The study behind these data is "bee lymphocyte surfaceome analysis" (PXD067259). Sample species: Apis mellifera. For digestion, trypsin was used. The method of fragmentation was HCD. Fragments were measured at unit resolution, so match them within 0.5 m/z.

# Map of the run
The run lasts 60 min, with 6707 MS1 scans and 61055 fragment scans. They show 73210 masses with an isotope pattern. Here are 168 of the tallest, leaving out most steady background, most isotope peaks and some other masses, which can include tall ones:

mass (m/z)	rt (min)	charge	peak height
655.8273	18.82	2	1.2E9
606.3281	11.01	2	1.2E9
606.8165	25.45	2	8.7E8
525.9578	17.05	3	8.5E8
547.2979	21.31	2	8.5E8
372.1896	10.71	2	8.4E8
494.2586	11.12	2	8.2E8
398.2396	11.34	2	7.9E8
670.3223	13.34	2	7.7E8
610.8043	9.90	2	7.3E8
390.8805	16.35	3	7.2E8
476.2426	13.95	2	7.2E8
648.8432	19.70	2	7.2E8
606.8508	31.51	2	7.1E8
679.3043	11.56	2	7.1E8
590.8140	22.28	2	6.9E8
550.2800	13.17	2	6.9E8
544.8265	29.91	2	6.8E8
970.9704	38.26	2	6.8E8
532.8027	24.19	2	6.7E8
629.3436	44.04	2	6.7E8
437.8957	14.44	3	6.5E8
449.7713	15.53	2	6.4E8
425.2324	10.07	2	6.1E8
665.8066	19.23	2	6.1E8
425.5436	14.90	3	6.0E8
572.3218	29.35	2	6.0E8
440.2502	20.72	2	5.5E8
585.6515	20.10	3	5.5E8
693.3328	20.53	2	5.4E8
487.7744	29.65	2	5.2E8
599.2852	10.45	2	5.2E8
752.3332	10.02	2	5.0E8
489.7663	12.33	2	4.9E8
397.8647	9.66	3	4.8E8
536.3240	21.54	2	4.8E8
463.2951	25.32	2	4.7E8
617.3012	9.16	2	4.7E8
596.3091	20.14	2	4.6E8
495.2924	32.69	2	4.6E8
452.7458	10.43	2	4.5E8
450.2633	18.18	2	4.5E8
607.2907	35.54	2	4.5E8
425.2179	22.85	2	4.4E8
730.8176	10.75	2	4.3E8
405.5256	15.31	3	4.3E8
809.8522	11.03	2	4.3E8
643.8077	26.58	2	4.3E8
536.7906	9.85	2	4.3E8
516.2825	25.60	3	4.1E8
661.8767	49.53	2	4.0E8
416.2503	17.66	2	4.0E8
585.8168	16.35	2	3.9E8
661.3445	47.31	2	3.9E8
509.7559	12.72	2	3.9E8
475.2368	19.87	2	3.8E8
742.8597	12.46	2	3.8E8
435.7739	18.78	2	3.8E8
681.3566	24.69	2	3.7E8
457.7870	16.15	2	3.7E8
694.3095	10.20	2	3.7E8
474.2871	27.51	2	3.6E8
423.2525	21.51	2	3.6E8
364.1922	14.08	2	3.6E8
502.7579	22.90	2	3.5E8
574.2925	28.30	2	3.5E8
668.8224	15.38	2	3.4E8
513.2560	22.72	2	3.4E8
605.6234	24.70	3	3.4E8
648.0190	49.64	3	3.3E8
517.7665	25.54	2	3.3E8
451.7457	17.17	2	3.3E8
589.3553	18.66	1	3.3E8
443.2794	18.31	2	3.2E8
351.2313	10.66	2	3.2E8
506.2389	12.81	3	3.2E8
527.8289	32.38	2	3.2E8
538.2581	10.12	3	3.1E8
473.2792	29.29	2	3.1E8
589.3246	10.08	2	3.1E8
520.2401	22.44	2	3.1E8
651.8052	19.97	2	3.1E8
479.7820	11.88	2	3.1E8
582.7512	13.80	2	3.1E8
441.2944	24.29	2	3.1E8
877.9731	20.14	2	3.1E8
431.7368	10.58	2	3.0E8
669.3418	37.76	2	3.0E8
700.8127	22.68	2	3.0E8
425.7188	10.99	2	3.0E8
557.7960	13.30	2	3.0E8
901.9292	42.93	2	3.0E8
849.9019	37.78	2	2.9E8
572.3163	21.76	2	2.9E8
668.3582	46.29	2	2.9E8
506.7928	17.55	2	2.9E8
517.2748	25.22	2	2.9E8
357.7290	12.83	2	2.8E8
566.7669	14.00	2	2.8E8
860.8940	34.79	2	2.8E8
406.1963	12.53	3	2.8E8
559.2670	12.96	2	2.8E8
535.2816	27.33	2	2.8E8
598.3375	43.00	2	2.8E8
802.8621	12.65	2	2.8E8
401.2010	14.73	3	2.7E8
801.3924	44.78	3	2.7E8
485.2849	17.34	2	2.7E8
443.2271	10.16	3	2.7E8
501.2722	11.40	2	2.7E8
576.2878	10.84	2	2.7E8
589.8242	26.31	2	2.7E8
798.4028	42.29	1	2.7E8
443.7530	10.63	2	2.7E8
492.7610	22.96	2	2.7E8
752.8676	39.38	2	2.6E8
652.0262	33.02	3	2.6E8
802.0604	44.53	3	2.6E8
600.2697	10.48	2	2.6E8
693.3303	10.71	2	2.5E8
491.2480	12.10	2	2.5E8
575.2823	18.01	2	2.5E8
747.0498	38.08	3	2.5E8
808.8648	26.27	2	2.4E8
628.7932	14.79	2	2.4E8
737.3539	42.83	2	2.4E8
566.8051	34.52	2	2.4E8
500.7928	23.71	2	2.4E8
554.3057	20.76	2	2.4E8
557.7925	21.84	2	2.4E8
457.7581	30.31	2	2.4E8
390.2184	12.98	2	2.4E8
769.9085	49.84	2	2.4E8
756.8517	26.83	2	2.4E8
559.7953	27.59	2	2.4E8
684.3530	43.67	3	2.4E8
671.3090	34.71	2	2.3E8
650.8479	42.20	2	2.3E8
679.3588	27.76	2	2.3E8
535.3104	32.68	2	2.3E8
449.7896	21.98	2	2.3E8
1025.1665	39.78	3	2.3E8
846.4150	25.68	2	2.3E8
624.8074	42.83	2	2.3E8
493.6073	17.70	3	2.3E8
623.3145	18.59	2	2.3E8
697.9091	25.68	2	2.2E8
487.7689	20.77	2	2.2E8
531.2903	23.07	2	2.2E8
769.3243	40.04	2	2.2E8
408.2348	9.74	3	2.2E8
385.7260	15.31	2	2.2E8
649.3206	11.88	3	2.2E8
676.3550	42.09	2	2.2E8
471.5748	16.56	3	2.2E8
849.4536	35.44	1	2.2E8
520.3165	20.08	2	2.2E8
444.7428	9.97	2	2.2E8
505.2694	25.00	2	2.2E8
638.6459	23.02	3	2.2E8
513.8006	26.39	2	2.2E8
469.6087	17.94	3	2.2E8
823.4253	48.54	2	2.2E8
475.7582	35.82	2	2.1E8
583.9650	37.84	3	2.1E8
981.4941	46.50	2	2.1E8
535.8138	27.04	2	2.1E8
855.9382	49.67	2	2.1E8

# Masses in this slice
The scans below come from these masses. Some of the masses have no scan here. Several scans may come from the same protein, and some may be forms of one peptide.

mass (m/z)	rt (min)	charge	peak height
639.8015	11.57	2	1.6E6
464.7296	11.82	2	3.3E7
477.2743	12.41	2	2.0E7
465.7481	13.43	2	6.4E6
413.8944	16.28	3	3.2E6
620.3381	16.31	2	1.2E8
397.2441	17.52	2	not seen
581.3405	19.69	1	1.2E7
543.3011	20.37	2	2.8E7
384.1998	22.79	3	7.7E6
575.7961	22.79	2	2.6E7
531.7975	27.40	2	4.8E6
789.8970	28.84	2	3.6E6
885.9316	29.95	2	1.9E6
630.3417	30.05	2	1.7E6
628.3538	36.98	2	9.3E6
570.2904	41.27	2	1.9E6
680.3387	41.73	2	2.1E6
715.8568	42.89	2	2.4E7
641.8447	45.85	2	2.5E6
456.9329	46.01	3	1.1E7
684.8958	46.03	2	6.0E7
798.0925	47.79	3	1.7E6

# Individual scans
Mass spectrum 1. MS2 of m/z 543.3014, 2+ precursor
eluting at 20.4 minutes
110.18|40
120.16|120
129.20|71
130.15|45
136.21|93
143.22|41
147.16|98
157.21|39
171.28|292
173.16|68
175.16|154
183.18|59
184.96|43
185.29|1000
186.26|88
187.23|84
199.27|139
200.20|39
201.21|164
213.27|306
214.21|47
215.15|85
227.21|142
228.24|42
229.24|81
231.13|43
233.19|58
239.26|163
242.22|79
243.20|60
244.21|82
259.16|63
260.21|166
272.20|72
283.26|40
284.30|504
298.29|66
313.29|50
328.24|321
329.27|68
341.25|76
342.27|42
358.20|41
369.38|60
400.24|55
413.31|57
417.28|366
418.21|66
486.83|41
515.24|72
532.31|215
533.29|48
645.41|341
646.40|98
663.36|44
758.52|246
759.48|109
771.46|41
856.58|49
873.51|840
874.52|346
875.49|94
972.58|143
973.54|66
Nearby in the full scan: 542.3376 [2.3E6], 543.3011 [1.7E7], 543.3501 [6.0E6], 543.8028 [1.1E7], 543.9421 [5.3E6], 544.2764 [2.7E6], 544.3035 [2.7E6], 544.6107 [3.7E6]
Leading candidate: IVDIIDQNR, 0.99
Assignments:
157.21: y1-H2O+
175.16: y1+
185.29: a2+
213.27: b2+
272.20: y2-NH3+
328.24: b3+
400.24: y3-NH3+
413.31: a4+
417.28: y3+
418.21: y3+ iso1
486.83: y8++
515.24: y4-NH3+
532.31: y4+
533.29: y4+ iso1
645.41: y5+
646.40: y5+ iso1
758.52: y6+
759.48: y6+ iso1
873.51: y7+
874.52: y7+ iso1
972.58: y8+
973.54: y8+ iso1

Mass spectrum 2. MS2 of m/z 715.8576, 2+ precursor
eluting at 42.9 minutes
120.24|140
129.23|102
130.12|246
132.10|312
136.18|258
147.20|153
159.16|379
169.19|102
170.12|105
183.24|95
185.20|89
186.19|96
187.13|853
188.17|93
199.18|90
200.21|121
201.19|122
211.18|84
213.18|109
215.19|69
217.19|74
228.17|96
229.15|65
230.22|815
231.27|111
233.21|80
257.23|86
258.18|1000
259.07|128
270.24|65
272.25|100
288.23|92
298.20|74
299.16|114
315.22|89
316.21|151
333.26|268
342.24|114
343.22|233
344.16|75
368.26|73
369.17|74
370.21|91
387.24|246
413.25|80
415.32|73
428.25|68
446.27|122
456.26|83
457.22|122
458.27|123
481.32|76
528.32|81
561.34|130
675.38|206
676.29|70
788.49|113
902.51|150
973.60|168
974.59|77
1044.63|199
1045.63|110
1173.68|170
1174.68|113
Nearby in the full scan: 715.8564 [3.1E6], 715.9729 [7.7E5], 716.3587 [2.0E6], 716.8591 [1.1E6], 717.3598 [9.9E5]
Leading candidate: AWEAANINDLWK, 0.99
Assignments:
129.23: y1-H2O+
130.12: y1-NH3+
147.20: y1+
159.16: Imm-W
230.22: a2+
258.18: b2+
315.22: y2-H2O+
316.21: y2-NH3+
333.26: y2+
369.17: b3-H2O+
387.24: b3+
428.25: y3-H2O+
446.27: y3+
458.27: b4+
561.34: y4+
675.38: y5+
676.29: y5+ iso1
788.49: y6+
902.51: y7+
973.60: y8+
974.59: y8+ iso1
1044.63: y9+
1045.63: y9+ iso1
1173.68: y10+
1174.68: y10+ iso1

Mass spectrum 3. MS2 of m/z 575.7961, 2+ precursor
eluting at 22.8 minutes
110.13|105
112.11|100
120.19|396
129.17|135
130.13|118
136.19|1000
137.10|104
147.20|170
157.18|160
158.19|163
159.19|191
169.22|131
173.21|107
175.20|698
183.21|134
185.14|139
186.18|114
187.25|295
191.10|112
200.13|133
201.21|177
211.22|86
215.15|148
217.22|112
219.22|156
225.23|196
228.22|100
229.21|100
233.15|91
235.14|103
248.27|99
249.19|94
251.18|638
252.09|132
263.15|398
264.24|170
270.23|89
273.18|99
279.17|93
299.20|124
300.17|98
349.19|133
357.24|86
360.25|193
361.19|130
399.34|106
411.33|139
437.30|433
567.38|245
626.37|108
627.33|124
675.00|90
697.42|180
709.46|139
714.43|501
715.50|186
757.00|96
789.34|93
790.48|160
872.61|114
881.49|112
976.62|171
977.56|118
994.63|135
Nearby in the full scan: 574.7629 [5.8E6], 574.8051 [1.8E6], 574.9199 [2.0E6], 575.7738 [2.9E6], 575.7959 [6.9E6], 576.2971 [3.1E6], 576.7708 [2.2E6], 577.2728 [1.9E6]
Leading candidate: RLELSDFDR, 0.99
Assignments:
120.19: Imm-F
129.17: a1+
157.18: y1-H2O+
158.19: y1-NH3+
175.20: y1+
270.23: b2+
273.18: y2-NH3+
399.34: b3+
437.30: y3+
697.42: b6-NH3+
714.43: b6+
715.50: b6+ iso1
881.49: y7+
976.62: b8+
977.56: b8+ iso1
994.63: y8+

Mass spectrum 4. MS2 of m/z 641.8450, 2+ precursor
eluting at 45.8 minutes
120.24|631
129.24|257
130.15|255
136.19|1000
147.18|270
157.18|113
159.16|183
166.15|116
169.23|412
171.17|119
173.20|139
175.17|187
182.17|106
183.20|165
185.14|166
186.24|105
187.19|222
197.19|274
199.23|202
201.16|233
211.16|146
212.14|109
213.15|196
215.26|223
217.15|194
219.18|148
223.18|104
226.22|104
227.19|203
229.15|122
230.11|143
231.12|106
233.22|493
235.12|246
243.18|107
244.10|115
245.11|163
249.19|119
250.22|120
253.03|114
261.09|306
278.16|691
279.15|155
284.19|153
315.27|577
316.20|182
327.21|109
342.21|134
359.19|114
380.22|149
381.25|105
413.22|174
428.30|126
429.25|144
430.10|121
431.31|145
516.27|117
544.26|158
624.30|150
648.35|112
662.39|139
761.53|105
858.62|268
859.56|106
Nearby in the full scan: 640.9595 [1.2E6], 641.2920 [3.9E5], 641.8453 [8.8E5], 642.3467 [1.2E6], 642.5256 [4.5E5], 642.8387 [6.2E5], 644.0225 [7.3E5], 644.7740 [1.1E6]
Leading candidate: YNFPVSFLPAK, 0.95
Assignments:
120.24: Imm-F
129.24: y1-H2O+
147.18: y1+
201.16: y2-NH3+
250.22: a2+
261.09: b2-NH3+
278.16: b2+
315.27: y3+
428.30: y4+
662.39: y6+
761.53: y7+
858.62: y8+
859.56: y8+ iso1

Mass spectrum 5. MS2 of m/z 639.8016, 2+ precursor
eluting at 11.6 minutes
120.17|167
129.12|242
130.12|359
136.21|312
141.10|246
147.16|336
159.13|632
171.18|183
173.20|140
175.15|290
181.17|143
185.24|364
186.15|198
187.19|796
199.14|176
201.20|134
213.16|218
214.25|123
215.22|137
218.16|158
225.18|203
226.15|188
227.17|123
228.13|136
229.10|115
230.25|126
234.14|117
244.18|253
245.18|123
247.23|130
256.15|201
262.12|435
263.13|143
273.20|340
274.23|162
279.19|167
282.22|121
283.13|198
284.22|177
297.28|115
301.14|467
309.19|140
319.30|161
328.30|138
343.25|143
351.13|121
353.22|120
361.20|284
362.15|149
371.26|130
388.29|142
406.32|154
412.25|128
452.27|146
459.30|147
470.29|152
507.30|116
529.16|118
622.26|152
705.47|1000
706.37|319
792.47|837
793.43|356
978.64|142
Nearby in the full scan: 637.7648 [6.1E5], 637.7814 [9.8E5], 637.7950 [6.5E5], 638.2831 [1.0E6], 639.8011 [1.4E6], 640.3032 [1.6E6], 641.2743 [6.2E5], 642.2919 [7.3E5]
Leading candidate: GENWSPTTSTAK, 0.99
Assignments:
129.12: y1-H2O+
130.12: y1-NH3+
147.16: y1+
187.19: b2+
201.20: y2-NH3+
218.16: y2+
273.20: a3+
283.13: b3-H2O+
301.14: b3+
319.30: y3+
353.22: y7++
388.29: y4-H2O+
406.32: y4+
459.30: a4+
470.29: b4-NH3+
507.30: y5+
705.47: y7+
706.37: y7+ iso1
792.47: y8+
793.43: y8+ iso1
978.64: y9+

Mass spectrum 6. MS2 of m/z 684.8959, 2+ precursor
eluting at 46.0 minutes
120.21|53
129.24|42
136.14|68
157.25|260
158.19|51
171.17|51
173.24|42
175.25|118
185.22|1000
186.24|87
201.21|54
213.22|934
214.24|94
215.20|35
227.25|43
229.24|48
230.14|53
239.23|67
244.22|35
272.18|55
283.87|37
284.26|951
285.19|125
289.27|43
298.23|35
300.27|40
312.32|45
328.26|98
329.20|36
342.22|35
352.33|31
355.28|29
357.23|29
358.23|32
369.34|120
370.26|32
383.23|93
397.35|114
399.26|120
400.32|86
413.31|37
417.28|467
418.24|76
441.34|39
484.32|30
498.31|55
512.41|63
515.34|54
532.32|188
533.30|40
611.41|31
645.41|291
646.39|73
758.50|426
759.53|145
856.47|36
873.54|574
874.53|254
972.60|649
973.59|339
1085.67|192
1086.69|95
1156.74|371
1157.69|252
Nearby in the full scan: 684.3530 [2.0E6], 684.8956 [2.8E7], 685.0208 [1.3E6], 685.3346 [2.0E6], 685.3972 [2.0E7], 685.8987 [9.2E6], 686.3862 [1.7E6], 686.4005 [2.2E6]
Relative to scan 1, this peptide measures about 283.19 Da heavier. The peaks in common include that scan's b2+, y1+, y3+, y4+, y5+, y6+, y7+ and y8+. Moved by the same mass: scan 1's b3+ to 611.41 (b6+ here).
Leading candidate: LVAIVDIIDQNR, 0.99
Assignments:
157.25: y1-H2O+
175.25: y1+
185.22: a2+
213.22: b2+
272.18: y2-NH3+
284.26: b3+
289.27: y2+
369.34: a4+
397.35: b4+
399.26: y3-H2O+
417.28: y3+
418.24: y3+ iso1
515.34: y4-NH3+
532.32: y4+
533.30: y4+ iso1
611.41: b6+
645.41: y5+
646.39: y5+ iso1
758.50: y6+
759.53: y6+ iso1
856.47: y7-NH3+
873.54: y7+
874.53: y7+ iso1
972.60: y8+
973.59: y8+ iso1
1085.67: y9+
1086.69: y9+ iso1
1156.74: y10+
1157.69: y10+ iso1

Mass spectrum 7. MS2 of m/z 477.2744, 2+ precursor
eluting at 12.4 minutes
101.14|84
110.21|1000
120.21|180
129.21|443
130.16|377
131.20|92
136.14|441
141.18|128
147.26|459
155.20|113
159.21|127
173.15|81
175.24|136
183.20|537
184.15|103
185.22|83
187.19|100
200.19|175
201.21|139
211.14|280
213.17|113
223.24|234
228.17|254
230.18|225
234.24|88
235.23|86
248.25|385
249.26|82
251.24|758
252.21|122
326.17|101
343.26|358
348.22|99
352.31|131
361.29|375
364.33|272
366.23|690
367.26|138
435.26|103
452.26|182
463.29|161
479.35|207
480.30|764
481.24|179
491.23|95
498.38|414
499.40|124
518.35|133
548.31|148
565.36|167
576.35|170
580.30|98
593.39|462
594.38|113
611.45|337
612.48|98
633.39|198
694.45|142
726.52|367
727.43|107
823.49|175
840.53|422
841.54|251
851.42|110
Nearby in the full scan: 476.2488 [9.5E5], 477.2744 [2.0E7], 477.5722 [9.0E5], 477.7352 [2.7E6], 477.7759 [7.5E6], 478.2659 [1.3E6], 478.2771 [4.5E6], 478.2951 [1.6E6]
Leading candidate: LNDLHLTK, 0.98
Assignments:
110.21: Imm-H
129.21: y1-H2O+
147.26: y1+
200.19: a2+
211.14: b2-NH3+
228.17: b2+
230.18: y2-H2O+
248.25: y2+
326.17: b3-NH3+
343.26: b3+
361.29: y3+
498.38: y4+
499.40: y4+ iso1
576.35: b5-NH3+
593.39: b5+
594.38: b5+ iso1
611.45: y5+
612.48: y5+ iso1
726.52: y6+
727.43: y6+ iso1
823.49: y7-NH3+
840.53: y7+
841.54: y7+ iso1

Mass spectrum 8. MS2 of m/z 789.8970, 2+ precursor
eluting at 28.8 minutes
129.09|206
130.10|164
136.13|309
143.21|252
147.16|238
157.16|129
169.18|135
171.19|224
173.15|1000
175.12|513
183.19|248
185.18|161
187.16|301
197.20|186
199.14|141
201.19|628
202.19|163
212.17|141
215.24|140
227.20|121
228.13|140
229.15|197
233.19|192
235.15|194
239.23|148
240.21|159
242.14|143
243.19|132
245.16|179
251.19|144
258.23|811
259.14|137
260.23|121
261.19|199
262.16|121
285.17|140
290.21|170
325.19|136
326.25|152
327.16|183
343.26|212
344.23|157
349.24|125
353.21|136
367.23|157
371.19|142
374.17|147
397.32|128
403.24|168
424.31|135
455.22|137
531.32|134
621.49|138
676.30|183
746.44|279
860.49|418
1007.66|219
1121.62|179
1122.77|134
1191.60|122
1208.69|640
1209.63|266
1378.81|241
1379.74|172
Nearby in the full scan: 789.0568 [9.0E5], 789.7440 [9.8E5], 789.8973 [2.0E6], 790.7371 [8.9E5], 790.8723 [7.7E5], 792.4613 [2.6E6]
Leading candidate: SIGLSNFNSQQIDR, 0.99
Assignments:
157.16: y1-H2O+
173.15: a2+
175.12: y1+
183.19: b2-H2O+
201.19: b2+
240.21: b3-H2O+
258.23: b3+
290.21: y2+
343.26: a4+
353.21: b4-H2O+
371.19: b4+
403.24: y3+
531.32: y4+
746.44: y6+
860.49: y7+
1007.66: y8+
1121.62: y9+
1122.77: y9+ iso1
1191.60: y10-NH3+
1208.69: y10+
1209.63: y10+ iso1
1378.81: y12+
1379.74: y12+ iso1

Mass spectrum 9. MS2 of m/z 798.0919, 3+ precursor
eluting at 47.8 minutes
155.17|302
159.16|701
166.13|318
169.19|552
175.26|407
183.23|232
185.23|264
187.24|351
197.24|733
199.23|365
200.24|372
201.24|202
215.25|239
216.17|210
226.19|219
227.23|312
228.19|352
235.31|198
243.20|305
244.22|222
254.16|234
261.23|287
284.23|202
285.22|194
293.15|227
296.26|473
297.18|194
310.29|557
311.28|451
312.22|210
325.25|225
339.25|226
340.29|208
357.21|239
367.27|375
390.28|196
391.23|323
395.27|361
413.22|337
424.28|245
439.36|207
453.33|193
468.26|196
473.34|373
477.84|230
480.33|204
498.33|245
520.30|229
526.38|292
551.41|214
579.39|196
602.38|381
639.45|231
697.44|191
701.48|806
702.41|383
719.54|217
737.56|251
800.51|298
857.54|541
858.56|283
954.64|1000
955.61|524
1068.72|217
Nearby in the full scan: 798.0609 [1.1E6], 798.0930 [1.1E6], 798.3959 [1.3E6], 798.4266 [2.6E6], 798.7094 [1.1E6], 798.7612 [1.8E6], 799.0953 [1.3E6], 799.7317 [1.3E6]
Leading candidate: VPVLGLGTWQSADNPGVVEQAVR, 0.99
Assignments:
159.16: Imm-W
169.19: a2+
175.26: y1+
197.24: b2+
296.26: b3+
473.34: y4+
477.84: y9++
551.41: a6+
579.39: b6+
602.38: y5+
701.48: y6+
702.41: y6+ iso1
719.54: b8-H2O+
737.56: b8+
800.51: y7+
857.54: y8+
858.56: y8+ iso1
954.64: y9+
955.61: y9+ iso1
1068.72: y10+

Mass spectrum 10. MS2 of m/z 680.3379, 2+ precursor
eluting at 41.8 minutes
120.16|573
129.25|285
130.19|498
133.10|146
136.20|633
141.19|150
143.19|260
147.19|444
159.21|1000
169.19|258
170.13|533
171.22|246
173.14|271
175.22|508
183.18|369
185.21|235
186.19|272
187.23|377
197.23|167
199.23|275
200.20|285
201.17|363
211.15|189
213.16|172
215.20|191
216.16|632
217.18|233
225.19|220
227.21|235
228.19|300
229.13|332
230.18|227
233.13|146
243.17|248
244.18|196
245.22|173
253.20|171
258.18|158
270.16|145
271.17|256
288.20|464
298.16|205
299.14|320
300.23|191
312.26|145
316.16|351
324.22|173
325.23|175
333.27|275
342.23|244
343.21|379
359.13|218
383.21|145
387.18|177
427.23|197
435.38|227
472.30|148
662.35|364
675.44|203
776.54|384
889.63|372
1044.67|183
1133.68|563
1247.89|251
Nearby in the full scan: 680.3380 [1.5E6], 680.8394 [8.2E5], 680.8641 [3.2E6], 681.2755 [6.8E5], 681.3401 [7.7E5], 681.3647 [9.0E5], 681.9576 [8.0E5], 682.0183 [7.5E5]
Relative to scan 2, this peptide measures about 71.04 Da lighter. Shared peaks include that scan's y1+, y2+, y5+ and y9+. Shifted by that mass: scan 2's b3+ to 316.16 (b2+ here), b4+ to 387.18 (b3+ here).
Leading candidate: WEAANINDLWK, 0.99
Assignments:
129.25: y1-H2O+
147.19: y1+
288.20: a2+
298.16: b2-H2O+
316.16: b2+
333.27: y2+
359.13: a3+
387.18: b3+
675.44: y5+
1044.67: y9+

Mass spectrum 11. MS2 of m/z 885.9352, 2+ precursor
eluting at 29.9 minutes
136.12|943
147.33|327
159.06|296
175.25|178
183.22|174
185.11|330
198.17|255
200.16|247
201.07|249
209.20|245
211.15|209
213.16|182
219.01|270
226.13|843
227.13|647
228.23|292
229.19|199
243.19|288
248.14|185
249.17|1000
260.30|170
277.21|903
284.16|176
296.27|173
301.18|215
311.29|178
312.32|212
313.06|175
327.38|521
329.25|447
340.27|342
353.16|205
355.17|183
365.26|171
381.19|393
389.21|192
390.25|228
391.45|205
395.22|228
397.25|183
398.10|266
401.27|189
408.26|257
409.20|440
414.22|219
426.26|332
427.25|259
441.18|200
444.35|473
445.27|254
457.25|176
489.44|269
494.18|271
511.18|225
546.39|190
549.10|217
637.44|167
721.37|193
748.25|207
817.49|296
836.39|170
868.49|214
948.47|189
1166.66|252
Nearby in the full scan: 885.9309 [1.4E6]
Leading candidate: YLLNTSTQEGDASMLK, 0.75
Assignments:
147.33: y1+
243.19: y2-NH3+
249.17: a2+
260.30: y2+
277.21: b2+
390.25: b3+
549.10: y5+
721.37: y7+
1166.66: y11+

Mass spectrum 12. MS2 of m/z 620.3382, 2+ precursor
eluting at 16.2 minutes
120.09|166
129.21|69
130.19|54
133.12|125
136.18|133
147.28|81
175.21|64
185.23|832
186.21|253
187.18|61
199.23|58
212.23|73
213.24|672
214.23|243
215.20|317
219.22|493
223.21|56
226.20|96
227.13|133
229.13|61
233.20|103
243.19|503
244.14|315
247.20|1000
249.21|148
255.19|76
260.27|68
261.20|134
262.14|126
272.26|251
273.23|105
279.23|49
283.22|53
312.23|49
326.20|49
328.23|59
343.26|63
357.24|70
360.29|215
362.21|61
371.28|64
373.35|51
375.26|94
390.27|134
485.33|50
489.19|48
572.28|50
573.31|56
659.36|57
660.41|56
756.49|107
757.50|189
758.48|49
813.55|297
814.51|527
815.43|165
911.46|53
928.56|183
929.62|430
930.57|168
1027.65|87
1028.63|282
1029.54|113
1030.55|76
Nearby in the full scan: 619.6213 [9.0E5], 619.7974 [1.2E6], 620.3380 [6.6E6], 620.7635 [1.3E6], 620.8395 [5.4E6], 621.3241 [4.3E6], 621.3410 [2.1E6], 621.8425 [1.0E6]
Leading candidate: VLVDGPSSNVPR, 0.99
Assignments:
175.21: y1+
185.23: a2+
213.24: b2+
255.19: y2-NH3+
272.26: y2+
312.23: b3+
371.28: y3+
485.33: y4+
572.28: y5+
659.36: y6+
756.49: y7+
813.55: y8+
911.46: y9-NH3+
928.56: y9+
1027.65: y10+

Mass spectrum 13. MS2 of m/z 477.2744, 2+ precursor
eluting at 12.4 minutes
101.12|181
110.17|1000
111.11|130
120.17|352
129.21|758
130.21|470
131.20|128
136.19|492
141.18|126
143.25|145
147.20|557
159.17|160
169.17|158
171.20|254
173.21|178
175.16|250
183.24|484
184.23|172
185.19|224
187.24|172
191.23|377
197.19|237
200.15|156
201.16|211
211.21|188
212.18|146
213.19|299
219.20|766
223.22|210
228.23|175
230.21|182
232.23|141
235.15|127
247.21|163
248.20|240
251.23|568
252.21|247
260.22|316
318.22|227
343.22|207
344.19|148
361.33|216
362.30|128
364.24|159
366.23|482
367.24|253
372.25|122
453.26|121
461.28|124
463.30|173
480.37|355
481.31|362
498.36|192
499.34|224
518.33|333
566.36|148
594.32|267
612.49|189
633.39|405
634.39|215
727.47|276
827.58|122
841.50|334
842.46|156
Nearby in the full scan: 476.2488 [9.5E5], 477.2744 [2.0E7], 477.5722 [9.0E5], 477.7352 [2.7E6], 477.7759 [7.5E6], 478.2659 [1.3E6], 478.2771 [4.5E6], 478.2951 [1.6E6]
The same precursor as scan 7 and at about the same time. Shared peaks include that scan's b2+, b3+, y1+, y2+, y3+ and y4+.
Leading candidate: LNDLHLTK, 0.98
Assignments:
110.17: Imm-H
129.21: y1-H2O+
147.20: y1+
200.15: a2+
211.21: b2-NH3+
228.23: b2+
248.20: y2+
343.22: b3+
361.33: y3+
498.36: y4+
594.32: y5-NH3+

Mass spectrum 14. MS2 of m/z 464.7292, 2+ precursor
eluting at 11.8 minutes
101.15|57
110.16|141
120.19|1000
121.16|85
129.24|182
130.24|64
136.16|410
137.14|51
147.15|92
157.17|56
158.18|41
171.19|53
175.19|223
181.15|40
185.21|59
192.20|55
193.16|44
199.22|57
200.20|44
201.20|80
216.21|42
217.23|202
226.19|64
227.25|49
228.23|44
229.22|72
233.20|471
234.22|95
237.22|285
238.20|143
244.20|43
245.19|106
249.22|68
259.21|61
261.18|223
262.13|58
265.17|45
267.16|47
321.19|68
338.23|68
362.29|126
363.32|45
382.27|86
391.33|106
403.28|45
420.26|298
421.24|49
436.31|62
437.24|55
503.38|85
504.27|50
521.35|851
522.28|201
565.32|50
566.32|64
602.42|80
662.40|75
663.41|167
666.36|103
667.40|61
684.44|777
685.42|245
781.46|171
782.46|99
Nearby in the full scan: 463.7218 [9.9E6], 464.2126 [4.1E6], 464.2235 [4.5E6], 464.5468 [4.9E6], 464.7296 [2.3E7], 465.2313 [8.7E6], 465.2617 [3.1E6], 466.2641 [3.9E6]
Leading candidate: FPYTGSTR, 0.99
Assignments:
136.16: Imm-Y
157.17: y1-H2O+
175.19: y1+
217.23: a2+
245.19: b2+
259.21: y2-NH3+
261.18: y5++
382.27: y7-H2O++
391.33: y7++
403.28: y4-NH3+
420.26: y4+
421.24: y4+ iso1
503.38: y5-H2O+
521.35: y5+
522.28: y5+ iso1
566.32: b5+
666.36: y6-H2O+
684.44: y6+
685.42: y6+ iso1
781.46: y7+
782.46: y7+ iso1

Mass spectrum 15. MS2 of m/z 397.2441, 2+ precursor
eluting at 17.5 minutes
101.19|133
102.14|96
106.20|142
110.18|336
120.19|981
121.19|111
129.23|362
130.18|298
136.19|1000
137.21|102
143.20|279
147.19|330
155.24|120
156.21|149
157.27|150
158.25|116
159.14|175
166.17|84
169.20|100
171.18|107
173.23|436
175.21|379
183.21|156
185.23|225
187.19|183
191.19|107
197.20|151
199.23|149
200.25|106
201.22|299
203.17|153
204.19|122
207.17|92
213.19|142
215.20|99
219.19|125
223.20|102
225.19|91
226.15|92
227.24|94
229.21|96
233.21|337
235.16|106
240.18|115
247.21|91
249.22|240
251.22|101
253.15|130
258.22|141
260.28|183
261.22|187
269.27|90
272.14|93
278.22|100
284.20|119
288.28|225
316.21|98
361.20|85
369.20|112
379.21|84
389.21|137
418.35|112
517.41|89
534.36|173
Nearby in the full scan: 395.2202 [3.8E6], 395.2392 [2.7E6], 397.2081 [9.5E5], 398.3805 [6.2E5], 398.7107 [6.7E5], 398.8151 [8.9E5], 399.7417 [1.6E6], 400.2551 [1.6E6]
Leading candidate: YLVGTLK, 0.55; LVYSALK, 0.35
The evidence is split between these peptides.
Assignments (best match):
129.23: y1-H2O+
147.19: y1+
249.22: a2+
260.28: y2+
361.20: y3+
418.35: y4+
517.41: y5+
534.36: b5+

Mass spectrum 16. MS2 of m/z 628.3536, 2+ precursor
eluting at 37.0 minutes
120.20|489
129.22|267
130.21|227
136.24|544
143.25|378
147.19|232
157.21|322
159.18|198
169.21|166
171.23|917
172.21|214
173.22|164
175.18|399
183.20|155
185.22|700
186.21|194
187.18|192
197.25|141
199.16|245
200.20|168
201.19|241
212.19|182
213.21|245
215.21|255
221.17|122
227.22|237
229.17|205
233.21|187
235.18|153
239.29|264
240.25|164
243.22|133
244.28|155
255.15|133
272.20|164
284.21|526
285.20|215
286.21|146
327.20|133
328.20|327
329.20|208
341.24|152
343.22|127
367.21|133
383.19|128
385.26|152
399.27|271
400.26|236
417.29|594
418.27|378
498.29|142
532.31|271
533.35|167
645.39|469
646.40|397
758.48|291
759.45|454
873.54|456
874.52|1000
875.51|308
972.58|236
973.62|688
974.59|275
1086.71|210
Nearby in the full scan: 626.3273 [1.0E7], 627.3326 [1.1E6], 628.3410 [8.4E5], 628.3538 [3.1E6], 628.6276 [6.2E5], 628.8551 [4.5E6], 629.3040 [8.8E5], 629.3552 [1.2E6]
Relative to scan 6, the neutral mass is about 113.08 Da lighter. Shared peaks include that scan's y1+, y3+, y4+, y5+, y6+, y7+ and y8+. Moved by the same mass: that scan's b3+ to 171.23 (b2+ here), b4+ to 284.21 (b3+ here), b6+ to 498.29 (b5+ here).
Leading candidate: VAIVDIIDQNR, 0.99
Assignments:
143.25: a2+
157.21: y1-H2O+
171.23: b2+
175.18: y1+
272.20: y2-NH3+
284.21: b3+
383.19: b4+
399.27: y3-H2O+
417.29: y3+
498.29: b5+
532.31: y4+
645.39: y5+
758.48: y6+
873.54: y7+
972.58: y8+

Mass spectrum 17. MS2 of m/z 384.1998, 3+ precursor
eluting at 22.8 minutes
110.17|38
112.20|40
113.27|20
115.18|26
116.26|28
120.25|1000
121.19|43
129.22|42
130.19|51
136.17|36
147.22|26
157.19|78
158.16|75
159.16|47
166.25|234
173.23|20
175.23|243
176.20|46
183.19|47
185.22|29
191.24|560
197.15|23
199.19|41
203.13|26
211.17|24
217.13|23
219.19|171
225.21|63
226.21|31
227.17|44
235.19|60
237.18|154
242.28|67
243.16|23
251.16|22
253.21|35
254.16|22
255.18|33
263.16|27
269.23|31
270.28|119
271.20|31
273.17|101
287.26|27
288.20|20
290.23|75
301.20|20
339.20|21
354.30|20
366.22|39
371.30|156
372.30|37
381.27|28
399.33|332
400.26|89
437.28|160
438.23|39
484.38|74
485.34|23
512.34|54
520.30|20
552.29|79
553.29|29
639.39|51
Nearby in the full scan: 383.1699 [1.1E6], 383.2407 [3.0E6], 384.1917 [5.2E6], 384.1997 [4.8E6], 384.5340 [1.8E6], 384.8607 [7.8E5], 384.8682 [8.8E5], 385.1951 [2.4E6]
Same neutral mass as scan 3, in a different charge state and at about the same time. Shared peaks include scan 3's b2+, b3+, y1+ and y3+.
Leading candidate: RLELSDFDR, 0.99
Assignments:
120.25: Imm-F
129.22: a1+
175.23: y1+
191.24: b3-H2O++
219.19: y3++
242.28: a2+
270.28: b2+
273.17: y2-NH3+
290.23: y2+
371.30: a3+
381.27: b3-H2O+
399.33: b3+
400.26: b3+ iso1
437.28: y3+
438.23: y3+ iso1
512.34: b4+
552.29: y4+
553.29: y4+ iso1
639.39: y5+

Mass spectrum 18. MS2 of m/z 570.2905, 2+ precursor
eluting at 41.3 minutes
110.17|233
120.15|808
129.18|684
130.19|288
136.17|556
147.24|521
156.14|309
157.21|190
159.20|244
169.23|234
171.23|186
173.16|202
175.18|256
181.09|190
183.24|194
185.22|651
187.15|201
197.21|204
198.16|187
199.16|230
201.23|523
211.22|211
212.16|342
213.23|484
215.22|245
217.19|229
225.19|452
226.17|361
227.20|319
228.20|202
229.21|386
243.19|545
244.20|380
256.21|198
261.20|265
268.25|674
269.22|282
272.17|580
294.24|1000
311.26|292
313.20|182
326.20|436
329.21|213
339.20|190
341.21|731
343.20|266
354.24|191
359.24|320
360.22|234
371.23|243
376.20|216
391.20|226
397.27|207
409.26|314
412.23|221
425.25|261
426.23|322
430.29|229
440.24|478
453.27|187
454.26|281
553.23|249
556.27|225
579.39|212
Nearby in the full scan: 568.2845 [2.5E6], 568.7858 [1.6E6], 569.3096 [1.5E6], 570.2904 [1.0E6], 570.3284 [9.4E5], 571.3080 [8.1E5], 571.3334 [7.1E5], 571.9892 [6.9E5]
Leading candidate: QNIDIFDFK, 0.80
Assignments:
120.15: Imm-F
129.18: y1-H2O+
147.24: y1+
215.22: a2+
225.19: b2-H2O+
243.19: b2+
294.24: y2+
339.20: b3-NH3+
409.26: y3+
453.27: b4-H2O+
454.26: b4-NH3+
556.27: y4+

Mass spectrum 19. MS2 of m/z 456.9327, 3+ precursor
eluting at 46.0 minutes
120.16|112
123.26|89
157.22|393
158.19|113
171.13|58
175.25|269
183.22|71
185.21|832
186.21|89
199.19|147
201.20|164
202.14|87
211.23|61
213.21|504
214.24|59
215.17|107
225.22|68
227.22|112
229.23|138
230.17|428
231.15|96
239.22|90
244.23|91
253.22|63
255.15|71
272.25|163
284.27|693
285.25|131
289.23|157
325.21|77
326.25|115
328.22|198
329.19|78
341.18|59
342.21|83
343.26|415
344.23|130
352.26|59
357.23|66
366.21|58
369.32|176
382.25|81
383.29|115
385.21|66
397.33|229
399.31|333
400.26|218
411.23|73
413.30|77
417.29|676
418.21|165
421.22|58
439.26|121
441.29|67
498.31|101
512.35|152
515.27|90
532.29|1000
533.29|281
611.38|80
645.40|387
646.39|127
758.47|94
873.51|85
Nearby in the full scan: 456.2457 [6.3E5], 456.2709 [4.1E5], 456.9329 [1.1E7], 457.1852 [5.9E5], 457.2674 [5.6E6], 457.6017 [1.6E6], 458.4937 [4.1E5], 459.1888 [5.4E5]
The same neutral mass as scan 6, at another charge and at about the same time. Recurring here: scan 6's b6+, y1+, y2+, y3+, y4+, y5+, y6+ and y7+.
Leading candidate: LVAIVDIIDQNR, 0.99
Assignments:
157.22: y1-H2O+
175.25: y1+
185.21: a2+
213.21: b2+
284.27: b3+
289.23: y2+
369.32: a4+
397.33: b4+
399.31: y3-H2O+
417.29: y3+
418.21: y3+ iso1
515.27: y4-NH3+
532.29: y4+
533.29: y4+ iso1
611.38: b6+
645.40: y5+
646.39: y5+ iso1
758.47: y6+
873.51: y7+

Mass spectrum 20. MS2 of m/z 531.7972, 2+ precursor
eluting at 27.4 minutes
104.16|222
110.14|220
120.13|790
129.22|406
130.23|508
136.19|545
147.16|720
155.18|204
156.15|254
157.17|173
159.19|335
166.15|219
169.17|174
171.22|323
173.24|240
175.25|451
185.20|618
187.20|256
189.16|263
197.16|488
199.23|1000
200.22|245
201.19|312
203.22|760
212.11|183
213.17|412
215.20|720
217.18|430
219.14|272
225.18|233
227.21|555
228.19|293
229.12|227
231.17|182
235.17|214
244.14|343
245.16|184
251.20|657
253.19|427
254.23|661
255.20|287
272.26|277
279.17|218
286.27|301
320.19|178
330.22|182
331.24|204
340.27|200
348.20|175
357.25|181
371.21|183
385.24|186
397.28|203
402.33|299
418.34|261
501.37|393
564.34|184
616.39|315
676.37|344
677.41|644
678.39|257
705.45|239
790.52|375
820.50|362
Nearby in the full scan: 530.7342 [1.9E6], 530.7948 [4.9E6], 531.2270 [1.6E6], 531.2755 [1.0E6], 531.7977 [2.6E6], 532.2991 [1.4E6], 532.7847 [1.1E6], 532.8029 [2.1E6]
Leading candidate: TDMVVVSLAK, 0.90
Assignments:
104.16: Imm-M
147.16: y1+
189.16: a2+
217.18: b2+
320.19: a3+
330.22: b3-H2O+
331.24: y3+
348.20: b3+
418.34: y4+
616.39: y6+

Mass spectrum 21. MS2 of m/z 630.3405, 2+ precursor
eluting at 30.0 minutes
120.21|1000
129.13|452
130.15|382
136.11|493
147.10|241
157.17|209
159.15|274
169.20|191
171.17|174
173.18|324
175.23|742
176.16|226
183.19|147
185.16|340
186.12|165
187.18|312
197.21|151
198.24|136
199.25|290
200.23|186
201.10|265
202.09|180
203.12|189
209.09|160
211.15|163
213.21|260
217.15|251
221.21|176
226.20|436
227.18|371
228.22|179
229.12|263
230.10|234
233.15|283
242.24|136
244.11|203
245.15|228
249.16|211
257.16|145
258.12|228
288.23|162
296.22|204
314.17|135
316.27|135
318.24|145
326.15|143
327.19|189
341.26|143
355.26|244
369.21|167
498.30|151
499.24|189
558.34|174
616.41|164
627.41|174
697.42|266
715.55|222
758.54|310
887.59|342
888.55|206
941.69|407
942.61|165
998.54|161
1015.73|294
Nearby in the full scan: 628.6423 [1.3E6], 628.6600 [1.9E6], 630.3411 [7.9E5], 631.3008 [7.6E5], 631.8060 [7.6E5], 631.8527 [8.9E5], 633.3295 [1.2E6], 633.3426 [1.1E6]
Leading candidate: FPQESLANVVR, 0.99
Assignments:
157.17: y1-H2O+
175.23: y1+
217.15: a2+
245.15: b2+
355.26: b3-H2O+
558.34: y5+
758.54: y7+
887.59: y8+
888.55: y8+ iso1
1015.73: y9+

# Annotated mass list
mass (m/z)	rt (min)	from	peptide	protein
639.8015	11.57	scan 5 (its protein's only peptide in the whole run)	GENWSPTTSTAK	ADP-ribosylation factor GTPase-activating protein 1 (A0A7M7R707) (rests on one peptide)
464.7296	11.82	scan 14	FPYTGSTR	Large ribosomal subunit protein eL14 (A0A7M7GQD8)
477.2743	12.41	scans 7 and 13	LNDLHLTK	Large ribosomal subunit protein eL14 (A0A7M7GQD8)
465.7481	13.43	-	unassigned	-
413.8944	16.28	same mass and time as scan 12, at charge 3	VLVDGPSSNVPR	Large ribosomal subunit protein eL14 (A0A7M7GQD8)
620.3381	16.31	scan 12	VLVDGPSSNVPR	Large ribosomal subunit protein eL14 (A0A7M7GQD8)
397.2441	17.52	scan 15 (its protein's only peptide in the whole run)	YLVGTLK (uncertain)	Uncharacterized protein LOC100577872 isoform X1 (A0A7M7MW99), if the peptide is right (rests on one peptide)
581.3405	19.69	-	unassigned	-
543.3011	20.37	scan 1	IVDIIDQNR	Large ribosomal subunit protein eL14 (A0A7M7GQD8)
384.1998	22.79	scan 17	RLELSDFDR	Large ribosomal subunit protein eL14 (A0A7M7GQD8)
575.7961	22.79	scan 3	RLELSDFDR	Large ribosomal subunit protein eL14 (A0A7M7GQD8)
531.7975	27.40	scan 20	TDMVVVSLAK	Calcyclin-binding protein (A0A7M7RA22)
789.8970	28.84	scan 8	SIGLSNFNSQQIDR	tRNA (guanine(26)-N(2))-dimethyltransferase (A0A7M7GNJ2)
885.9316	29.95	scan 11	YLLNTSTQEGDASMLK (uncertain)	von Willebrand factor A domain-containing protein 8 (A0A7M7LMM1), if the peptide is right
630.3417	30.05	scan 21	FPQESLANVVR	von Willebrand factor A domain-containing protein 8 (A0A7M7LMM1)
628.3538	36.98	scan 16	VAIVDIIDQNR	Large ribosomal subunit protein eL14 (A0A7M7GQD8)
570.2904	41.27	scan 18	QNIDIFDFK (uncertain)	tRNA (guanine(26)-N(2))-dimethyltransferase (A0A7M7GNJ2), if the peptide is right
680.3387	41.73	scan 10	WEAANINDLWK	Large ribosomal subunit protein eL14 (A0A7M7GQD8)
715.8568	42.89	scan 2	AWEAANINDLWK	Large ribosomal subunit protein eL14 (A0A7M7GQD8)
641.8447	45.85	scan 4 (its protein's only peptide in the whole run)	YNFPVSFLPAK	Sphingomyelin phosphodiesterase 4 (A0A7M7L2Z3) (rests on one peptide)
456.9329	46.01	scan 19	LVAIVDIIDQNR	Large ribosomal subunit protein eL14 (A0A7M7GQD8)
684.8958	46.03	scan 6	LVAIVDIIDQNR	Large ribosomal subunit protein eL14 (A0A7M7GQD8)
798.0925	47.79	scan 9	VPVLGLGTWQSADNPGVVEQAVR	tRNA (guanine(26)-N(2))-dimethyltransferase (A0A7M7GNJ2)

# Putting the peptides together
- Scans 1, 2, 3, 6, 7, 10, 12, 13, 14, 16, 17 and 19: 9 peptides of Large ribosomal subunit protein eL14 (LOC409290, A0A7M7GQD8). These scans cover residues 24-47, 52-59, 64-71, 76-87 and 101-109 of its 149 residues.
- Scans 8 and 9: 2 peptides of tRNA (guanine(26)-N(2))-dimethyltransferase (LOC552018, A0A7M7GNJ2). These scans cover residues 532-554 and 675-688 of its 834 residues. Scan 18 may belong here too.